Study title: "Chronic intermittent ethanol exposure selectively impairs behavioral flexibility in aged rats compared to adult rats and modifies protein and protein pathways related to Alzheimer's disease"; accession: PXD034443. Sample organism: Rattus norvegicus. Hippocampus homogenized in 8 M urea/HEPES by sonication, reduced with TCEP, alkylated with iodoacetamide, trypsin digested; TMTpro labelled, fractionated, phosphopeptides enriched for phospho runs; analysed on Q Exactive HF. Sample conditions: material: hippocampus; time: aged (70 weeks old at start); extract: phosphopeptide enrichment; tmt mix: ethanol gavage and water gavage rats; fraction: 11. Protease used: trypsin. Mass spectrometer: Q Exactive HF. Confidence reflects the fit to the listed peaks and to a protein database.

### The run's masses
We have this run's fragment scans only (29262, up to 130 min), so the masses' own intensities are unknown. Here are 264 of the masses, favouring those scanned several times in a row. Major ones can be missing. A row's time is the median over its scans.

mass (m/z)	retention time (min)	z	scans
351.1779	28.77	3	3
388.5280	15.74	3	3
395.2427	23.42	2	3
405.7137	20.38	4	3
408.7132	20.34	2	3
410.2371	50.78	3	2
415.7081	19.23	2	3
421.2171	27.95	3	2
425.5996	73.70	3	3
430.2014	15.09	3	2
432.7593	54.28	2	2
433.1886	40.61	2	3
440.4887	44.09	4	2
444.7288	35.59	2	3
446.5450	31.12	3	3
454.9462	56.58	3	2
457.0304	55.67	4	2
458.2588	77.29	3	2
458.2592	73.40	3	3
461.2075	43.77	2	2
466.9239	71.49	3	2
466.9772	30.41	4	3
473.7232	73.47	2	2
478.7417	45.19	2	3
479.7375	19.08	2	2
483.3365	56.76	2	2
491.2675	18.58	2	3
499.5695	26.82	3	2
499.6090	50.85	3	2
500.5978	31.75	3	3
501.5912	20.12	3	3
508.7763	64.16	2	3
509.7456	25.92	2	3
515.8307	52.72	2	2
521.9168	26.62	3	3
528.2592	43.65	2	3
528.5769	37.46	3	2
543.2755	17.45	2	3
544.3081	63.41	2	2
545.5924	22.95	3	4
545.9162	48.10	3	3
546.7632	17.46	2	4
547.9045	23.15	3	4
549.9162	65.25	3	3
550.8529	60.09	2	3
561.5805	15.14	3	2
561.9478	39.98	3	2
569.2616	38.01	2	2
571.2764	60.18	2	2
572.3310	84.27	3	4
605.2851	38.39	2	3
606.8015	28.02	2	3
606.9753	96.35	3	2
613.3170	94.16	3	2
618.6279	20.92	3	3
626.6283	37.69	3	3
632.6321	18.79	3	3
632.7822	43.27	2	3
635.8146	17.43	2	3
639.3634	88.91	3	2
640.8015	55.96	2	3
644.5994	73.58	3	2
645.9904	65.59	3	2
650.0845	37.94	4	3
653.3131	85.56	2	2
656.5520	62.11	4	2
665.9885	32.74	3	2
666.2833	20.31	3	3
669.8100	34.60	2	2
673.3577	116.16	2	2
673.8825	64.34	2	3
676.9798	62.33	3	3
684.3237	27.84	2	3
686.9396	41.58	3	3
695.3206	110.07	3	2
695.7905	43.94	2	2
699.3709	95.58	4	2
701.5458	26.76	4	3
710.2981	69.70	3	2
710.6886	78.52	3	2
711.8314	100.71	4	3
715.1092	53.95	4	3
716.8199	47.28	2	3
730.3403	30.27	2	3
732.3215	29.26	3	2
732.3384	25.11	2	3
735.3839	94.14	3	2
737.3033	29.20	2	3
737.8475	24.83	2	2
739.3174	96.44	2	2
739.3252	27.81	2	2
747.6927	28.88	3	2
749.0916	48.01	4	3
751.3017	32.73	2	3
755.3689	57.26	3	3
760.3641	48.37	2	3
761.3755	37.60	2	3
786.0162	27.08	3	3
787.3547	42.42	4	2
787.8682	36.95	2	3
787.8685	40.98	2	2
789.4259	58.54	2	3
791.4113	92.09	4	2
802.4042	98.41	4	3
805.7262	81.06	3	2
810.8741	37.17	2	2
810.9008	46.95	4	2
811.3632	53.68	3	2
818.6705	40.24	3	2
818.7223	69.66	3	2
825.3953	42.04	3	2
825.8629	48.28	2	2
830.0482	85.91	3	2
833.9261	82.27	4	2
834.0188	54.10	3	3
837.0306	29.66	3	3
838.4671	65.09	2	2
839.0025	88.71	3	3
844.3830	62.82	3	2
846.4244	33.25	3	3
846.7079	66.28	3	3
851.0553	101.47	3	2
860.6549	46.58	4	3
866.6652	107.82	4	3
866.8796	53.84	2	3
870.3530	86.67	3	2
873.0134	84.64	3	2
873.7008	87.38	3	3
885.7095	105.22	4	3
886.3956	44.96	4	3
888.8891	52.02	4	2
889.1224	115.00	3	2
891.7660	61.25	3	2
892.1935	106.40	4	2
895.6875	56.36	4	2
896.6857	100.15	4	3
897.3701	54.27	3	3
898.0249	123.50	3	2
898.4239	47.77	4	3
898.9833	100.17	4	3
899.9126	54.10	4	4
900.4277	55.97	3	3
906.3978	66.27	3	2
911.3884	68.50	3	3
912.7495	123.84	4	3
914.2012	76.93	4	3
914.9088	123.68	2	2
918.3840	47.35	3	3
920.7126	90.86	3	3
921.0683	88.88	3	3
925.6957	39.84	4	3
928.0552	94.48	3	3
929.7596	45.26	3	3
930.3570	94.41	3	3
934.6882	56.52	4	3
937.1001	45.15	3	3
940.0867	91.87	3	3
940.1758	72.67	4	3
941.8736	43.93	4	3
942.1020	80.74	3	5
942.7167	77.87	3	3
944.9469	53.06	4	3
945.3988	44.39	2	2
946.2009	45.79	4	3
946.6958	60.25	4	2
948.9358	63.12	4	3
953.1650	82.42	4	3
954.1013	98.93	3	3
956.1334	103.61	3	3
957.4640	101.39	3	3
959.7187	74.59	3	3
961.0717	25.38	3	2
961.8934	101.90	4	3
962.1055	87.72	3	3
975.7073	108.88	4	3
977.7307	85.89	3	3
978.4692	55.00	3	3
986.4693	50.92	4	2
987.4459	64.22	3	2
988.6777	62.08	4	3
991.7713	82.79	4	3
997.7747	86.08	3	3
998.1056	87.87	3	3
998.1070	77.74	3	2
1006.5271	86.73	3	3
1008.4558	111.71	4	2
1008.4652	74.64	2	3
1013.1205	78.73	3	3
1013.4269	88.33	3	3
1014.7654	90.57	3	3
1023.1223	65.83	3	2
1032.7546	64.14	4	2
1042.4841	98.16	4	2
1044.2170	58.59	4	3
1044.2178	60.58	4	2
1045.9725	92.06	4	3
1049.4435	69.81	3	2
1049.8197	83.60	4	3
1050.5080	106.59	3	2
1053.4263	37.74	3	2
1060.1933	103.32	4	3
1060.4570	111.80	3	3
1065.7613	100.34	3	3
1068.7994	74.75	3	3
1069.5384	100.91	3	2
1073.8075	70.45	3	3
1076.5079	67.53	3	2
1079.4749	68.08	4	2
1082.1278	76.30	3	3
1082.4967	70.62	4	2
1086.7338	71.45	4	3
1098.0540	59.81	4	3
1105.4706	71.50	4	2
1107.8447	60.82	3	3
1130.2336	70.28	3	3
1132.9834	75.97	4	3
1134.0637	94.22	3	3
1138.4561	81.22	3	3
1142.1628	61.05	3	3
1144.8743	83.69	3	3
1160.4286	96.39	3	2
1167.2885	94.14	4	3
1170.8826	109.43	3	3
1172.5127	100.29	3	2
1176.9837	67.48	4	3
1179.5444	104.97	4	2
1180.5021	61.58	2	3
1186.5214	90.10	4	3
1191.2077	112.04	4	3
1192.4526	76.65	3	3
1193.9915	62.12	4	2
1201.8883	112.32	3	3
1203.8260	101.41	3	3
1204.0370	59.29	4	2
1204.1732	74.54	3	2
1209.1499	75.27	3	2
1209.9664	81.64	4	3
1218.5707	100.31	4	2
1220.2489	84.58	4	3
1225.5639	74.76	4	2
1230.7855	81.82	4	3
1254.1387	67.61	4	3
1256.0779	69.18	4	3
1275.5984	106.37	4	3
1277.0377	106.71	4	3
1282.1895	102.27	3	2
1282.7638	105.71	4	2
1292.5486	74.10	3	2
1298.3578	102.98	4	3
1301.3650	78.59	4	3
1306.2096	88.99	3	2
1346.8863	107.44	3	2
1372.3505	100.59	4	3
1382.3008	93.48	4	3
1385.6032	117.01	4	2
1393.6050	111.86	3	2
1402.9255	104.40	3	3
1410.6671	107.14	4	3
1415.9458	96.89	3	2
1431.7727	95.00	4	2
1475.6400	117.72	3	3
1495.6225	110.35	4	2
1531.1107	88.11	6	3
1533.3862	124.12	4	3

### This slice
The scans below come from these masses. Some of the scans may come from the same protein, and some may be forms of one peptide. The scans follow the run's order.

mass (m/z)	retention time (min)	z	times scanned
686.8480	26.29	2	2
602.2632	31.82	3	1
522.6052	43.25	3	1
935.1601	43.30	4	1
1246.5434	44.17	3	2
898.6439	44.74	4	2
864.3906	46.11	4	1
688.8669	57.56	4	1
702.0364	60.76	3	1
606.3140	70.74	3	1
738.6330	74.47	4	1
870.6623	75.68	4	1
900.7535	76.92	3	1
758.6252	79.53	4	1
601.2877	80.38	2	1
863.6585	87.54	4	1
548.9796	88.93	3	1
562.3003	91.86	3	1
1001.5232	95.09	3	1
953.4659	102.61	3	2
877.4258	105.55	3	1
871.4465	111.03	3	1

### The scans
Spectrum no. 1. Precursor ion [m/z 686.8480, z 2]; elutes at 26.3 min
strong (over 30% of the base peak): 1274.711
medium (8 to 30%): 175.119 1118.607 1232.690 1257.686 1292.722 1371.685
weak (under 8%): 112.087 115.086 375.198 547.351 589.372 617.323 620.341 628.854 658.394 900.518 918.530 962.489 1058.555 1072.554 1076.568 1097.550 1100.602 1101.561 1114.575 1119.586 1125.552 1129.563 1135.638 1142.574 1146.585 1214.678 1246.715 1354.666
Annotation:
mz,ion
112.09,immonium R-NH3
175.12,y1+
375.20,y3+
589.37,b2+
617.32,y5+
658.39,b3-H3PO4+
900.52,b5-H3PO4+
1100.60,b7-H3PO4+
Suggested sequence: (tmtpro)-QRS(ph)IEAER, 90%

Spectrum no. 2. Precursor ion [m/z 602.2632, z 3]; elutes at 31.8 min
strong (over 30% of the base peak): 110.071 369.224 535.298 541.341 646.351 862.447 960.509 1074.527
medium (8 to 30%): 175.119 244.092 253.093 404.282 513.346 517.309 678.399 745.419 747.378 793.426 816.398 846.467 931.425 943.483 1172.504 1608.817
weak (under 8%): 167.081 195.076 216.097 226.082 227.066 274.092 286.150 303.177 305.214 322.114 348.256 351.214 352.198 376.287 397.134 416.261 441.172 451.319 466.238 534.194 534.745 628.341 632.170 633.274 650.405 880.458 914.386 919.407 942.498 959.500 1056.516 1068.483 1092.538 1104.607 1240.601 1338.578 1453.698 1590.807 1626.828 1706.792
Annotation:
mz,ion
110.07,immonium H
175.12,y1+
253.09,internal HD
305.21,tag ion
351.21,y3-H2O+
352.20,y3-NH3+
369.22,y3+
376.29,a1+
404.28,b1+
513.35,a2+
535.30,y5-H3PO4+
541.34,b2+
633.27,y5+
650.41,a3+
678.40,b3+
747.38,y7-H3PO4+
793.43,b4+
862.45,b5-H3PO4+
959.50,b6-H3PO4+
1074.53,b7-H3PO4+
1172.50,b7+
1338.58,b9-H3PO4+
Suggested sequence: (tmtpro)-VHHDS(ph)PDPS(ph)PPR, 99%

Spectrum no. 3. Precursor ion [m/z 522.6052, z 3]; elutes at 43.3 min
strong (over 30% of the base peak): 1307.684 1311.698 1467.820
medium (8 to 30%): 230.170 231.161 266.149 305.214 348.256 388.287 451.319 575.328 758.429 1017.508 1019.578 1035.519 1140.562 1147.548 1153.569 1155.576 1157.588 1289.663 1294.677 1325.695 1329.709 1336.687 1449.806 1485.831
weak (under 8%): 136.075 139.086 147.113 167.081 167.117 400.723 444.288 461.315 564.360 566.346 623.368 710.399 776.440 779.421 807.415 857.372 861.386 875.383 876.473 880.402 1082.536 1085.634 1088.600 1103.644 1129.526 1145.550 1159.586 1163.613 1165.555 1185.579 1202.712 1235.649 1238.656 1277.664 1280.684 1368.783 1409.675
Annotation:
mz,ion
231.16,b1++
305.21,tag ion
451.32,y1+
461.32,b1+
564.36,a2+
566.35,y2+
575.33,b2-NH3+
623.37,y3+
710.40,y4+
758.43,b4-H3PO4+
779.42,y5-H3PO4+
876.47,y6-H3PO4+
1017.51,b7-H3PO4+
Suggested sequence: (tmtpro)-RMPS(ph)SGDK(tmtpro), 75%; or (tmtpro)-RMPSS(ph)GDK(tmtpro), 25%
The fragments leave the site open.

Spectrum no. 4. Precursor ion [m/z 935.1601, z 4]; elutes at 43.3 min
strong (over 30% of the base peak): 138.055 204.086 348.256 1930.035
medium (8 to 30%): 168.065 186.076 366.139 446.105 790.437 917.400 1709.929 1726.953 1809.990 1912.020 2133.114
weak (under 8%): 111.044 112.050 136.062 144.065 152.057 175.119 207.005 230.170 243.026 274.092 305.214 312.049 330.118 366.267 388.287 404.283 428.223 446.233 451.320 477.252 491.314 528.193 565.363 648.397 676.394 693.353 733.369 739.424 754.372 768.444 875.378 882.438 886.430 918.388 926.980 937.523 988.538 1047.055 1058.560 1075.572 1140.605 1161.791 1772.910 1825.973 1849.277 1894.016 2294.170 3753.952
Annotation:
mz,ion
138.06,ox HexNAc fragment
144.07,ox HexNAc fragment
168.07,ox HexNAc-2H2O
186.08,ox HexNAc-H2O
204.09,ox HexNAc
305.21,tag ion
366.14,ox HexHexNAc
404.28,b1+
451.32,y1+
491.31,b2+
528.19,ox Hex2HexNAc
565.36,y2+
648.40,a4+
676.39,b4+
739.42,y4+
790.44,b5+
937.52,y6+
988.54,b7+
1075.57,b8+
1726.95,Y0+
1930.04,Y1+
2133.11,Y2+
Suggested sequence: (tmtpro)-VSGQNPTSSNK(tmtpro) with an N-glycan of about 2011 Da, composition not settled, 90%

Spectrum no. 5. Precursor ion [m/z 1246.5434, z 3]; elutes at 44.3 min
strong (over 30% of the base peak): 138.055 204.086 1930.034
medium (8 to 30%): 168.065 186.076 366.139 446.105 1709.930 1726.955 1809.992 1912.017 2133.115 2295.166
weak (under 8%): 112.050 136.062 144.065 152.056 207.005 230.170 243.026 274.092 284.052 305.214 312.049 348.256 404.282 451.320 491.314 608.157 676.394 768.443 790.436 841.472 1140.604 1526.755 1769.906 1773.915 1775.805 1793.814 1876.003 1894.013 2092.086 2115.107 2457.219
Annotation:
mz,ion
138.06,ox HexNAc fragment
144.07,ox HexNAc fragment
168.07,ox HexNAc-2H2O
186.08,ox HexNAc-H2O
204.09,ox HexNAc
305.21,tag ion
366.14,ox HexHexNAc
404.28,b1+
451.32,y1+
491.31,b2+
676.39,b4+
790.44,b5+
1726.96,Y0+
1930.03,Y1+
2133.12,Y2+
2295.17,Y3+
2457.22,Y4+
Suggested sequence: (tmtpro)-VSGQNPTSSNK(tmtpro) plus an N-glycan near 2011 Da; its composition is open, 90%

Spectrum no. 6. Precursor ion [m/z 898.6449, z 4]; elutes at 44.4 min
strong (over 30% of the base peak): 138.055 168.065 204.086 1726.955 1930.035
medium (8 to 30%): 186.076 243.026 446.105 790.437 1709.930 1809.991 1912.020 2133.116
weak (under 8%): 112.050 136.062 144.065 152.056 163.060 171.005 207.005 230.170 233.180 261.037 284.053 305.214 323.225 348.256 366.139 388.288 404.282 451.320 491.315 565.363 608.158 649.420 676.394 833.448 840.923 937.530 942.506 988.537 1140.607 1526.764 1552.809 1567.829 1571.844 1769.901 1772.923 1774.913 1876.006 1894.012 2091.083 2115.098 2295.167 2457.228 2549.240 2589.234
Annotation:
mz,ion
138.06,ox HexNAc fragment
144.07,ox HexNAc fragment
168.07,ox HexNAc-2H2O
186.08,ox HexNAc-H2O
204.09,ox HexNAc
305.21,tag ion
366.14,ox HexHexNAc
404.28,b1+
451.32,y1+
491.32,b2+
565.36,y2+
676.39,b4+
790.44,b5+
937.53,y6+
988.54,b7+
1726.96,Y0+
1930.04,Y1+
2133.12,Y2+
2295.17,Y3+
2457.23,Y4+
Suggested sequence: (tmtpro)-VSGQNPTSSNK(tmtpro) with an N-glycan of about 1865 Da, composition not settled, 90%

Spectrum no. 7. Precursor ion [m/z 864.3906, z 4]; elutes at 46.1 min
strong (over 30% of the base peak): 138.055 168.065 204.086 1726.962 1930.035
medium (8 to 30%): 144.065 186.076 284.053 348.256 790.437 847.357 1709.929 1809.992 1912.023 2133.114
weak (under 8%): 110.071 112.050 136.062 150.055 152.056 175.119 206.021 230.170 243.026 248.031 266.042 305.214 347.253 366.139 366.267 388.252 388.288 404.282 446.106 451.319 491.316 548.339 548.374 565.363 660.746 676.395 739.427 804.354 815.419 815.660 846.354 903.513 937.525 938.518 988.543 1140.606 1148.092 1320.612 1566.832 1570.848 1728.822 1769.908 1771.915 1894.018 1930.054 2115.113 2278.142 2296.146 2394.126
Annotation:
mz,ion
138.06,ox HexNAc fragment
144.07,ox HexNAc fragment
168.07,ox HexNAc-2H2O
186.08,ox HexNAc-H2O
204.09,ox HexNAc
305.21,tag ion
366.14,ox HexHexNAc
404.28,b1+
451.32,y1+
491.32,b2+
548.34,b3+
565.36,y2+
676.40,b4+
739.43,y4+
790.44,b5+
937.53,y6+
988.54,b7+
1148.09,Y3++
1726.96,Y0+
1930.04,Y1+
2133.11,Y2+
Suggested sequence: (tmtpro)-VSGQNPTSSNK(tmtpro) plus an N-glycan near 1728 Da; its composition is open, 90%

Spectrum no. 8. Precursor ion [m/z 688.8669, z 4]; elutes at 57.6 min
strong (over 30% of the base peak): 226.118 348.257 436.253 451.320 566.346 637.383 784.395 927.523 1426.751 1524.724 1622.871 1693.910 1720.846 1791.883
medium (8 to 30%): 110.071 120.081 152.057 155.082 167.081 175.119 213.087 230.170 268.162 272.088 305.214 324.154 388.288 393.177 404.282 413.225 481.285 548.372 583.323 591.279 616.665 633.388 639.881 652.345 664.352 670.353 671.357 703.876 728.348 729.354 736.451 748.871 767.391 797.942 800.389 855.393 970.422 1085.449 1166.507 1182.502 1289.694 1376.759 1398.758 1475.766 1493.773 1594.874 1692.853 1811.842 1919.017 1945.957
Annotation:
mz,ion
110.07,immonium H
155.08,internal PG
226.12,internal PQ
305.21,tag ion
404.28,b1+
451.32,y1+
481.29,y7++
566.35,y2+
633.39,b3+
637.38,y3+
736.45,y4+
927.52,b6-H3PO4+
1289.69,b9-H3PO4+
1426.75,b10-H3PO4+
1524.72,b10+
1622.87,b12-H3PO4+
1692.85,a12+
1693.91,b13-H3PO4+
1720.85,b12+
1791.88,b13+
1919.02,b16-H3PO4+
1945.96,b15+
Suggested sequence: (tmtpro)-VQTPQS(ph)PHQHPVAPGAVADK(tmtpro), 95%

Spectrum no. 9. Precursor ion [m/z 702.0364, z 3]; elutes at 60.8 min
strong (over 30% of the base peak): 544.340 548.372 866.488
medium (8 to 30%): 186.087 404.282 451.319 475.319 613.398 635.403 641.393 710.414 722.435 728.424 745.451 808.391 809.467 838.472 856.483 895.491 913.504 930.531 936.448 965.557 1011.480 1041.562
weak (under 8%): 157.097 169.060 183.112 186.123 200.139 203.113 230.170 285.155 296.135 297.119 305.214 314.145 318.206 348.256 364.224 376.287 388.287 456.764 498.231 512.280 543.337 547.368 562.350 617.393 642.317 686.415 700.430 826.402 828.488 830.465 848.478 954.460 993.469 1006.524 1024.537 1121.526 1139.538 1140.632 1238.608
Annotation:
mz,ion
157.10,internal VG
186.09,internal QG
285.16,internal GQV
305.21,tag ion
314.15,internal QGQ
318.21,y3++
376.29,a1+
404.28,b1+
451.32,y1+
475.32,b2+
498.23,internal PSQGQ
544.34,b3-H3PO4+
548.37,y2+
617.39,y3-H2O+
635.40,y3+
641.39,b4-H3PO4+
642.32,b3+
722.44,y4+
728.42,b5-H3PO4+
808.39,b5-H2O+
809.47,y5+
826.40,b5+
848.48,y6-H2O+
856.48,b6-H3PO4+
866.49,y6+
913.50,b7-H3PO4+
936.45,b6-H2O+
954.46,b6+
965.56,y7+
993.47,b7-H2O+
1011.48,b7+
1041.56,b8-H3PO4+
1121.53,b8-H2O+
1139.54,b8+
1140.63,b9-H3PO4+
1238.61,b9+
Suggested sequence: (tmtpro)-VAS(ph)PSQGQVGSSSPK(tmtpro), 99%

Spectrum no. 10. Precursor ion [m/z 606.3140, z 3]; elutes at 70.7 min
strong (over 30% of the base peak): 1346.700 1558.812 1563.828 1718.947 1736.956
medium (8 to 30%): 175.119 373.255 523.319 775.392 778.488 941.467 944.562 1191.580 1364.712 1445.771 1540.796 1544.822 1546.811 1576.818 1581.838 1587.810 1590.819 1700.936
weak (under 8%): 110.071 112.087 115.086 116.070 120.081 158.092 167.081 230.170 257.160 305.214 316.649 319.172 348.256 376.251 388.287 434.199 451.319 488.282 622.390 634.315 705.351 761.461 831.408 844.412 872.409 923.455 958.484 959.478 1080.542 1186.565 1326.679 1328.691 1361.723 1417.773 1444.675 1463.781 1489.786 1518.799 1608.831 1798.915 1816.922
Annotation:
mz,ion
112.09,immonium R-NH3
120.08,immonium F
158.09,y1-NH3+
175.12,y1+
257.16,y2-NH3+
305.21,tag ion
348.26,a1+
373.26,y3+
376.25,b1+
488.28,y4+
523.32,b2+
622.39,b3+
761.46,b4-NH3+
775.39,y7+
778.49,b4+
844.41,y8-H3PO4+
941.47,y9-H3PO4+
944.56,b6-H3PO4+
1346.70,b10-H3PO4+
1444.68,b10+
1445.77,b11-H3PO4+
1816.92,prec+
Suggested sequence: (tmtpro)-AFVRPS(ph)GTEDVVR, 98%

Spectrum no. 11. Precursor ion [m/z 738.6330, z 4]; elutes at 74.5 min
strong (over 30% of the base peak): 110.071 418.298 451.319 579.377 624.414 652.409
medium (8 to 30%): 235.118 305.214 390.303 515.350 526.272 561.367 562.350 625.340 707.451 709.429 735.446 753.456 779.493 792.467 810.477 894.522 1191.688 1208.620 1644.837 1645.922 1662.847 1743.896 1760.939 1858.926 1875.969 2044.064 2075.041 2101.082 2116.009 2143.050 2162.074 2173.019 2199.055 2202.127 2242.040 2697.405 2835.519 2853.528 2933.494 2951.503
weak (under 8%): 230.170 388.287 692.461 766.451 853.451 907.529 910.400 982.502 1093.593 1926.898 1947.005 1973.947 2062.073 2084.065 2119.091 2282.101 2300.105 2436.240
Annotation:
mz,ion
110.07,immonium H
235.12,internal PH
305.21,tag ion
390.30,a1+
418.30,b1+
451.32,y1+
515.35,b2+
561.37,y2-H2O+
562.35,y2-NH3+
579.38,y2+
624.41,a3+
652.41,b3+
692.46,y3+
735.45,b4-H2O+
753.46,b4+
779.49,y4+
792.47,b5-H2O+
810.48,b5+
894.52,y5+
907.53,b6+
1093.59,b8+
1191.69,y8+
1208.62,b9+
1645.92,y13-H3PO4+
1662.85,b14-H3PO4+
1743.90,y13+
1760.94,y14-H3PO4+
1858.93,y14+
1875.97,y15-H3PO4+
1926.90,b16-H2O+
1947.01,y16-H3PO4+
1973.95,y15+
2044.06,y17-H3PO4+
2075.04,b18-H3PO4+
2101.08,y18-H3PO4+
2162.07,b19-H3PO4+
2173.02,b18+
2199.06,y18+
2202.13,y19-H3PO4+
2242.04,b19-H2O+
2282.10,y19-H2O+
2300.11,y19+
2436.24,y21-H3PO4+
2951.50,prec+
Suggested sequence: (tmtpro)-LPHTGPADDGATRS(ph)PSIDSIQK(tmtpro), 95%

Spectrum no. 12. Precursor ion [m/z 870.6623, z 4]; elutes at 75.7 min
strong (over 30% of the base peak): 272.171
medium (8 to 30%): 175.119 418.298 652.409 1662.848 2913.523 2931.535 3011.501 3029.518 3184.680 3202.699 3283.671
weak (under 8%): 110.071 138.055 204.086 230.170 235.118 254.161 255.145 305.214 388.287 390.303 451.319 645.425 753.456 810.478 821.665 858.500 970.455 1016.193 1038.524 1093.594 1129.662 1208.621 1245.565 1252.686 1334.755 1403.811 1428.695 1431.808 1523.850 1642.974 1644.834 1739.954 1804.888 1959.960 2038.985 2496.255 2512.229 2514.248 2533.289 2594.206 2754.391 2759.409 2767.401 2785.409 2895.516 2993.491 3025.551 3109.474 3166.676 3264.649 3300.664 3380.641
Relative to scan 11, this peptide measures about 528.12 Da heavier. Shared peaks include scan 11's b1+, b3+, b4+, b5+, b8+ and b9+.
Annotation:
mz,ion
110.07,immonium H
175.12,y1+
235.12,internal PH
254.16,y2-H2O+
255.15,y2-NH3+
272.17,y2+
305.21,tag ion
390.30,a1+
418.30,b1+
652.41,b3+
753.46,b4+
810.48,b5+
1093.59,b8+
1129.66,y7-H3PO4+
1208.62,b9+
1662.85,b14-H3PO4+
Suggested sequence: (tmtpro)-LPHTGPADDGATRS(ph)PS(ph)IDS(ph)IQK(tmtpro)DPR, 70%; or (tmtpro)-LPHTGPADDGAT(ph)RS(ph)PSIDS(ph)IQK(tmtpro)DPR, 10%; or (tmtpro)-LPHTGPADDGAT(ph)RSPS(ph)IDS(ph)IQK(tmtpro)DPR, 5%; or anything else, 15%
The fragments leave the site open.

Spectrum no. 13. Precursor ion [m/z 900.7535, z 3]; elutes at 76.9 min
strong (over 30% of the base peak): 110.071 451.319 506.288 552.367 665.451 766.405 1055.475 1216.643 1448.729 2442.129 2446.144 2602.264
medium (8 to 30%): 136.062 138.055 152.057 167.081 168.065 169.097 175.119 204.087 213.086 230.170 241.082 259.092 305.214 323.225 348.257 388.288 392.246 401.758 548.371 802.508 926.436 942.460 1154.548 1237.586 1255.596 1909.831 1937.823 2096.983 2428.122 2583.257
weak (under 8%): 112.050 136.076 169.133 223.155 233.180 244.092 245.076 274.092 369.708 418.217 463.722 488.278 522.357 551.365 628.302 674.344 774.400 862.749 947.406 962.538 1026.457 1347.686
Annotation:
mz,ion
110.07,immonium H
136.08,immonium Y
305.21,tag ion
392.25,b1+
401.76,y4++
451.32,y1+
488.28,b2-H2O+
506.29,b2+
552.37,y2+
665.45,y3+
674.34,y9-H3PO4++
766.41,b4+
774.40,y11-H3PO4++
802.51,y4+
926.44,b5+
962.54,y5+
1055.48,b6+
1154.55,b7+
1216.64,y8-H3PO4+
1237.59,b8-H2O+
1255.60,b8+
1347.69,y9-H3PO4+
1448.73,y10-H3PO4+
1937.82,b14-H3PO4+
2096.98,y15-H3PO4+
Suggested sequence: (tmtpro)-SNPYC(cam)EVTMGS(ph)QC(cam)HITK(tmtpro), 99%

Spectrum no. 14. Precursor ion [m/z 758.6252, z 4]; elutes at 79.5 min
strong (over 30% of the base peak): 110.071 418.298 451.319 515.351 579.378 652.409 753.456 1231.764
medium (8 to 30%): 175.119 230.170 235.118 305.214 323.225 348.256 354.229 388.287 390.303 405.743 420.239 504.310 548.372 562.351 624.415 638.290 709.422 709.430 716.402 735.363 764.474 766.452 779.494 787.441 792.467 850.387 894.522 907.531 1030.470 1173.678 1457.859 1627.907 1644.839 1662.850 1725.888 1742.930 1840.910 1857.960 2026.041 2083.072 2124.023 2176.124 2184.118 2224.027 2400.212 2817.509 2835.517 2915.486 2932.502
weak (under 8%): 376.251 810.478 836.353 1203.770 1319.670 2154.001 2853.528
Relative to scan 11, the neutral mass is about 79.97 Da heavier. Shared peaks include scan 11's b3+, b4+, b5+, b6+, y1+, y2+, y4+ and y5+.
Annotation:
mz,ion
110.07,immonium H
235.12,internal PH
305.21,tag ion
390.30,a1+
405.74,b5++
418.30,b1+
451.32,y1+
504.31,y6++
515.35,b2+
562.35,y2-NH3+
579.38,y2+
624.42,a3+
652.41,b3+
753.46,b4+
779.49,y4+
792.47,b5-H2O+
810.48,b5+
894.52,y5+
907.53,b6+
1173.68,y8-H3PO4+
1662.85,b14-H3PO4+
1725.89,y13-H3PO4+
1840.91,y14-H3PO4+
2124.02,y17-H3PO4+
Suggested sequence: (tmtpro)-LPHTGPADDGATRS(ph)PS(ph)IDSIQK(tmtpro), 90%; or (tmtpro)-LPHTGPADDGAT(ph)RSPS(ph)IDSIQK(tmtpro), 5%
The fragments leave the site open.

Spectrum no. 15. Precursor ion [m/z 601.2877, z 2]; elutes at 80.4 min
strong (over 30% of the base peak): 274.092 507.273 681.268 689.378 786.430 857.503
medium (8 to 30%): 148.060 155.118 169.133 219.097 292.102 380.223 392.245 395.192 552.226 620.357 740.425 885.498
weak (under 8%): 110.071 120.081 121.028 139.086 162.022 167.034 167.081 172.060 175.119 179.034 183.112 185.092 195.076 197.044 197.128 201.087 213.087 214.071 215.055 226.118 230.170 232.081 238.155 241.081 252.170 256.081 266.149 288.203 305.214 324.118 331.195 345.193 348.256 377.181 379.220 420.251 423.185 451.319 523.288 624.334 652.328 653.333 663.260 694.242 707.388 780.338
Annotation:
mz,ion
148.06,y1+
201.09,y2-H2O+
219.10,y2+
305.21,tag ion
392.25,b1+
507.27,b2+
620.36,b3+
689.38,b4-H3PO4+
786.43,b5-H3PO4+
885.50,b6-H3PO4+
Suggested sequence: (tmtpro)-SDLS(ph)PVAE, 99%

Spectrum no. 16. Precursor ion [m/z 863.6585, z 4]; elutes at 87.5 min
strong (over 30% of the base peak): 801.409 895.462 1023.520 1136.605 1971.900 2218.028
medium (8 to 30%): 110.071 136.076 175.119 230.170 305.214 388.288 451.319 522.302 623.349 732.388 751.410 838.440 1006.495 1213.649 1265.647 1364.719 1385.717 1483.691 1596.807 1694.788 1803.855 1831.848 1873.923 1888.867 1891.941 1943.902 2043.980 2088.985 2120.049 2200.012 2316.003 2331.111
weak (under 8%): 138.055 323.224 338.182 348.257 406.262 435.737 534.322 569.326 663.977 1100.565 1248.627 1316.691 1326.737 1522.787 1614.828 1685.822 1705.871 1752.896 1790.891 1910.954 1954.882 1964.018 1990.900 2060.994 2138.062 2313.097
Annotation:
mz,ion
110.07,immonium H
136.08,immonium Y
175.12,y1+
305.21,tag ion
338.18,y2+
406.26,b1+
522.30,y4+
569.33,b2+
623.35,y5+
732.39,b3+
751.41,y6+
801.41,b4-H3PO4+
838.44,y7+
895.46,y8+
1006.50,y9-NH3+
1023.52,y9+
1136.61,y10+
1248.63,y11-NH3+
1265.65,y11+
1316.69,b8-H3PO4+
1364.72,y12+
1483.69,b9-H3PO4+
1522.79,y14+
1694.79,b11-H3PO4+
1831.85,b12-H3PO4+
1888.87,b13-H3PO4+
2088.99,b15-H3PO4+
2218.03,b16-H3PO4+
2316.00,b16+
2331.11,b17-H3PO4+
Suggested sequence: (tmtpro)-TYYS(ph)PVYRS(ph)PNHGTVELQGSQTALYR, 95%

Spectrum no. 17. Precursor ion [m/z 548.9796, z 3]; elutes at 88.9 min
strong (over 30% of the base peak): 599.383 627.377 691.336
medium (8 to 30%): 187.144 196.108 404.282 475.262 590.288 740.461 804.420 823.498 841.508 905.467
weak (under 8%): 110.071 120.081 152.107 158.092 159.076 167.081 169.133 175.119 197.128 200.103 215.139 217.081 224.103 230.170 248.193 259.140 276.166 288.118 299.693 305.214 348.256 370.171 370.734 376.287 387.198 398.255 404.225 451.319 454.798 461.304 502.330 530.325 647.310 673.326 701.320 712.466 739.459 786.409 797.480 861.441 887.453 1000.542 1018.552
Annotation:
mz,ion
158.09,y1-NH3+
167.08,internal S(-h2o)P
175.12,y1+
187.14,internal LT-CO
197.13,internal LT-H2O
200.10,internal AQ
215.14,internal LT
217.08,internal TD
224.10,internal GS(-h2o)P
259.14,y2-NH3+
276.17,y2+
288.12,internal TDA
305.21,tag ion
376.29,a1+
387.20,y3-NH3+
404.23,y3+
404.28,b1+
461.30,b2+
475.26,y4+
502.33,a3+
530.33,b3+
590.29,y5+
599.38,a4+
627.38,b4+
673.33,y6-H2O+
691.34,y6+
712.47,a5+
740.46,b5+
786.41,y7-H2O+
804.42,y7+
823.50,b6-H2O+
841.51,b6+
887.45,y8-H2O+
905.47,y8+
1000.54,y9-H2O+
1018.55,y9+
Suggested sequence: (tmtpro)-VGS(-h2o)PLTLTDAQTR, 90%

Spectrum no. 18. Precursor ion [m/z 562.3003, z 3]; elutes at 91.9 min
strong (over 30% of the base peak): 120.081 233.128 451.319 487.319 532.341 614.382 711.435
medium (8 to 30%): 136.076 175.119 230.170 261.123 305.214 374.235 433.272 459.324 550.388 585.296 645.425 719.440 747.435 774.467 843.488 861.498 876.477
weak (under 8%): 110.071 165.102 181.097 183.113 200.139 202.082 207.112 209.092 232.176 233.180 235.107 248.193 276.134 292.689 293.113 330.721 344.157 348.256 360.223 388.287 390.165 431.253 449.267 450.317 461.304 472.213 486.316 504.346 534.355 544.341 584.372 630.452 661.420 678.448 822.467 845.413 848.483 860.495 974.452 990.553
Annotation:
mz,ion
136.08,immonium Y
233.13,internal PY-CO
261.12,internal PY
293.11,internal YE
305.21,tag ion
390.17,internal PYE
451.32,y1+
472.21,b1+
487.32,b2-H3PO4+
584.37,b3-H3PO4+
585.30,b2+
614.38,y2+
711.44,y3+
747.44,b4-H3PO4+
822.47,y4-H2O+
845.41,b4+
876.48,b5-H3PO4+
974.45,b5+
Suggested sequence: (tmtpro)-S(ph)LPYEPYK(tmtpro), 99%

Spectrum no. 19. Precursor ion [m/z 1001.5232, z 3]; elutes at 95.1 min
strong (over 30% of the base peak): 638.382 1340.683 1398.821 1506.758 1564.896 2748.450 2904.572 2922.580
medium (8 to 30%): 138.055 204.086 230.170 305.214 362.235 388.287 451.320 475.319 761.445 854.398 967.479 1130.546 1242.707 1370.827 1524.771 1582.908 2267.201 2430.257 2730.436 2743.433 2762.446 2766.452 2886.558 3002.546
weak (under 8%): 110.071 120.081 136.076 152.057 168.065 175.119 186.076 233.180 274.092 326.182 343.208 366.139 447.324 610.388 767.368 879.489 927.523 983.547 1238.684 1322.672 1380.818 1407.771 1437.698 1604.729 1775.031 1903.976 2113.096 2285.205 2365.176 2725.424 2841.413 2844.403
Annotation:
mz,ion
136.08,immonium Y
175.12,y1+
305.21,tag ion
326.18,y3-NH3+
343.21,y3+
362.24,b1+
447.32,a2+
475.32,b2+
610.39,a3+
638.38,b3+
761.45,internal PGSSK(tmtpro)
767.37,y7+
854.40,y8+
879.49,b6+
967.48,y9+
1130.55,y10+
1322.67,y12-H2O+
1340.68,y12+
1370.83,a8+
1380.82,b8-H2O+
1398.82,b8+
1506.76,y14-H3PO4+
1564.90,b10-H3PO4+
1604.73,y14+
1775.03,b12-H3PO4+
2267.20,y19-H3PO4+
2365.18,y19+
2430.26,y20-H3PO4+
2730.44,b21-H3PO4+
3002.55,prec+
Suggested sequence: (tmtpro)-GLYPGSSK(tmtpro)PS(ph)PIYISSYSSPAR, 99%

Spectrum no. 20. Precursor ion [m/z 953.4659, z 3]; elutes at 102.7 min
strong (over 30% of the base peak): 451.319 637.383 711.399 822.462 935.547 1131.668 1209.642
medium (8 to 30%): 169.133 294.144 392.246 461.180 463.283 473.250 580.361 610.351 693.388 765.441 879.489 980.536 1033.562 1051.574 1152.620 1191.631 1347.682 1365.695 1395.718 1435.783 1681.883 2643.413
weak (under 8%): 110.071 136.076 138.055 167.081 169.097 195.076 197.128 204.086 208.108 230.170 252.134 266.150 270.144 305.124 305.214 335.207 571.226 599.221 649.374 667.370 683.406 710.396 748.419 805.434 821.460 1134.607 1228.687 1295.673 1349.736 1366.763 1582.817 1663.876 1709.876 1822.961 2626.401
Annotation:
mz,ion
169.10,internal PA
169.13,internal PV-CO
197.13,internal PV
252.13,internal TPA-H2O
270.14,internal TPA
305.21,tag ion
392.25,b1+
451.32,y1+
461.18,internal PS(ph)PV
463.28,b2+
580.36,y2+
610.35,b3+
637.38,y3+
649.37,y10-H3PO4++
683.41,a4+
693.39,b4-H2O+
711.40,b4+
748.42,y4-NH3+
765.44,y4+
805.43,y5-NH3+
822.46,y5+
879.49,b6+
935.55,y6+
980.54,b7+
1033.56,b8-H2O+
1051.57,b8+
1131.67,y8+
1134.61,b9-H2O+
1152.62,b9+
1191.63,b10-H2O+
1209.64,b10+
1365.70,b12-H3PO4+
1395.72,y10+
Suggested sequence: (tmtpro)-SAFTPATATGSS(ph)PS(ph)PVLGQGEK(tmtpro), 95%; or (tmtpro)-SAFTPATATGS(ph)SPS(ph)PVLGQGEK(tmtpro), 5%
The fragments leave the site open.

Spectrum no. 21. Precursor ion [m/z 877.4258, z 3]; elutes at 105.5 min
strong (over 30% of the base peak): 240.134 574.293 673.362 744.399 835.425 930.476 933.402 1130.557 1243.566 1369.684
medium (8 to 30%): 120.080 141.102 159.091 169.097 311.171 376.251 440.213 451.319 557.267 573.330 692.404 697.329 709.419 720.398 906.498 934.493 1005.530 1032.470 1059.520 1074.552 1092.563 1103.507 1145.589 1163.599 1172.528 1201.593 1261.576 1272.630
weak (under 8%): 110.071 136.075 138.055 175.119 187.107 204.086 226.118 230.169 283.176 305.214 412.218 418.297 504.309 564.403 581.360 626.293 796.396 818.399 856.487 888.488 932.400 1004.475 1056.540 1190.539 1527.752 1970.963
Annotation:
mz,ion
120.08,immonium F
141.10,internal AP-CO
159.09,immonium W
169.10,internal AP
175.12,y1+
226.12,internal PQ
240.13,internal APA
305.21,tag ion
311.17,internal APAA
376.25,b1+
412.22,internal VPQS
440.21,internal PAAAE
504.31,b2+
557.27,y5-NH3+
573.33,b3-H3PO4+
574.29,y5+
626.29,internal PAAAEW
673.36,y6+
720.40,b4-H3PO4+
744.40,y7+
835.43,b5-H3PO4+
930.48,y8+
933.40,b5+
934.49,b6-H3PO4+
1004.48,a6+
1005.53,b7-H3PO4+
1032.47,b6+
1059.52,y9+
1092.56,b8-H3PO4+
1103.51,b7+
1130.56,y10+
1163.60,b9-H3PO4+
1172.53,b8-H2O+
1190.54,b8+
1201.59,y11+
1243.57,b9-H2O+
1261.58,b9+
1272.63,y12+
1369.68,y13+
1527.75,y15+
Suggested sequence: (tmtpro)-AQS(ph)FDVASAPAAAEWAVPQSSR, 99%

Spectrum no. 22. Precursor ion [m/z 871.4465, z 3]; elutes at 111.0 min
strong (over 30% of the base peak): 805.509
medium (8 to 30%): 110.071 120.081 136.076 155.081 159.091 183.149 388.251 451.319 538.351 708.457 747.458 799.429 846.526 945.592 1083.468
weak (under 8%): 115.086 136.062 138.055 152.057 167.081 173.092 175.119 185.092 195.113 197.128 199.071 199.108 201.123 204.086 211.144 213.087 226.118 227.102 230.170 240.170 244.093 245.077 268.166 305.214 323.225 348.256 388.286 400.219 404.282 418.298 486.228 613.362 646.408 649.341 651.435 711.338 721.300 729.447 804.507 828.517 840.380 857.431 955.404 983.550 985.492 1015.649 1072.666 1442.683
Annotation:
mz,ion
155.08,internal GP
159.09,immonium W
183.15,internal PI-CO
201.12,internal LS
211.14,internal PI
226.12,internal PQ
244.09,internal DQ
245.08,internal ED
268.17,internal GPI
305.21,tag ion
451.32,y1+
486.23,b1+
538.35,y2+
613.36,b3-H3PO4+
651.44,y3+
708.46,y4+
711.34,b3+
805.51,y5+
840.38,b4+
857.43,b5-H3PO4+
955.40,b5+
985.49,b6-H3PO4+
1015.65,y7+
1072.67,y8+
1083.47,b6+
1442.68,b10-H3PO4+
Suggested sequence: (tmtpro)-T(ph)PQEDQWDGVGPIPGLSK(tmtpro), 99%

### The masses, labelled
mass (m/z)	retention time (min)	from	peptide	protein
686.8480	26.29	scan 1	(tmtpro)-QRS(ph)IEAER	Itsn1
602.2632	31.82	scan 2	(tmtpro)-VHHDS(ph)PDPS(ph)PPR	Bud13
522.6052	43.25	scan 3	(tmtpro)-RMPS(ph)SGDK(tmtpro) (site uncertain)	Macir
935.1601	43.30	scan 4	(tmtpro)-VSGQNPTSSNK(tmtpro), glycosylated (about 2011 Da of glycan, composition uncertain)	Thy1
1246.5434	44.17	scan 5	(tmtpro)-VSGQNPTSSNK(tmtpro) plus an N-glycan near 2011 Da; its composition is open	Thy1
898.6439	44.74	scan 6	(tmtpro)-VSGQNPTSSNK(tmtpro) with an N-glycan of about 1865 Da, composition not settled	Thy1
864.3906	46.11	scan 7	(tmtpro)-VSGQNPTSSNK(tmtpro) carrying about 1728 Da of N-glycan of unsettled composition	Thy1
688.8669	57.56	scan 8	(tmtpro)-VQTPQS(ph)PHQHPVAPGAVADK(tmtpro)	Iqsec3
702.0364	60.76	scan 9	(tmtpro)-VAS(ph)PSQGQVGSSSPK(tmtpro)	Pkp4
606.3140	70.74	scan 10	(tmtpro)-AFVRPS(ph)GTEDVVR	Pgm3
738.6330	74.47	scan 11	(tmtpro)-LPHTGPADDGATRS(ph)PSIDSIQK(tmtpro)	Pkp4
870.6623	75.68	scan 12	(tmtpro)-LPHTGPADDGATRS(ph)PS(ph)IDS(ph)IQK(tmtpro)DPR (site uncertain)	Pkp4
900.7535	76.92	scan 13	(tmtpro)-SNPYC(cam)EVTMGS(ph)QC(cam)HITK(tmtpro)	Itsn1
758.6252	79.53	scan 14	(tmtpro)-LPHTGPADDGATRS(ph)PS(ph)IDSIQK(tmtpro) (site uncertain)	Pkp4
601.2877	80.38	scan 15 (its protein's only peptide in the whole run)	(tmtpro)-SDLS(ph)PVAE	Ctu1 (rests on one peptide)
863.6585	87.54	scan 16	(tmtpro)-TYYS(ph)PVYRS(ph)PNHGTVELQGSQTALYR	Pkp4
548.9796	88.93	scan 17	(tmtpro)-VGS(-h2o)PLTLTDAQTR	Pkp4
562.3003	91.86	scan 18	(tmtpro)-S(ph)LPYEPYK(tmtpro)	Macir
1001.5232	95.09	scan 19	(tmtpro)-GLYPGSSK(tmtpro)PS(ph)PIYISSYSSPAR	Pkp4
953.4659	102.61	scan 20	(tmtpro)-SAFTPATATGSS(ph)PS(ph)PVLGQGEK(tmtpro) (site uncertain)	Itsn1
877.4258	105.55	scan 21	(tmtpro)-AQS(ph)FDVASAPAAAEWAVPQSSR	Itsn1
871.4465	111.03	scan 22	(tmtpro)-T(ph)PQEDQWDGVGPIPGLSK(tmtpro)	Pkp4

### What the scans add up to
- Scans 1, 13, 20 and 21: 4 peptides of Intersectin-1 (Itsn1, Q9WVE9). These scans cover residues 201-222, 621-628, 883-904 and 1609-1625 of its 1713 residues.
- Scans 3 and 18: 2 peptides of Macrophage immunometabolism regulator (Macir, A6JR86). These scans cover residues 129-136 and 140-147 of its 207 residues.
- Scans 9, 11, 12, 14, 16, 17, 19 and 22: 7 peptides of Plakophilin 4 (Pkp4, F1M2K6). These scans cover residues 267-294, 374-399, 452-476, 751-768 and 1037-1058 of its 1146 residues.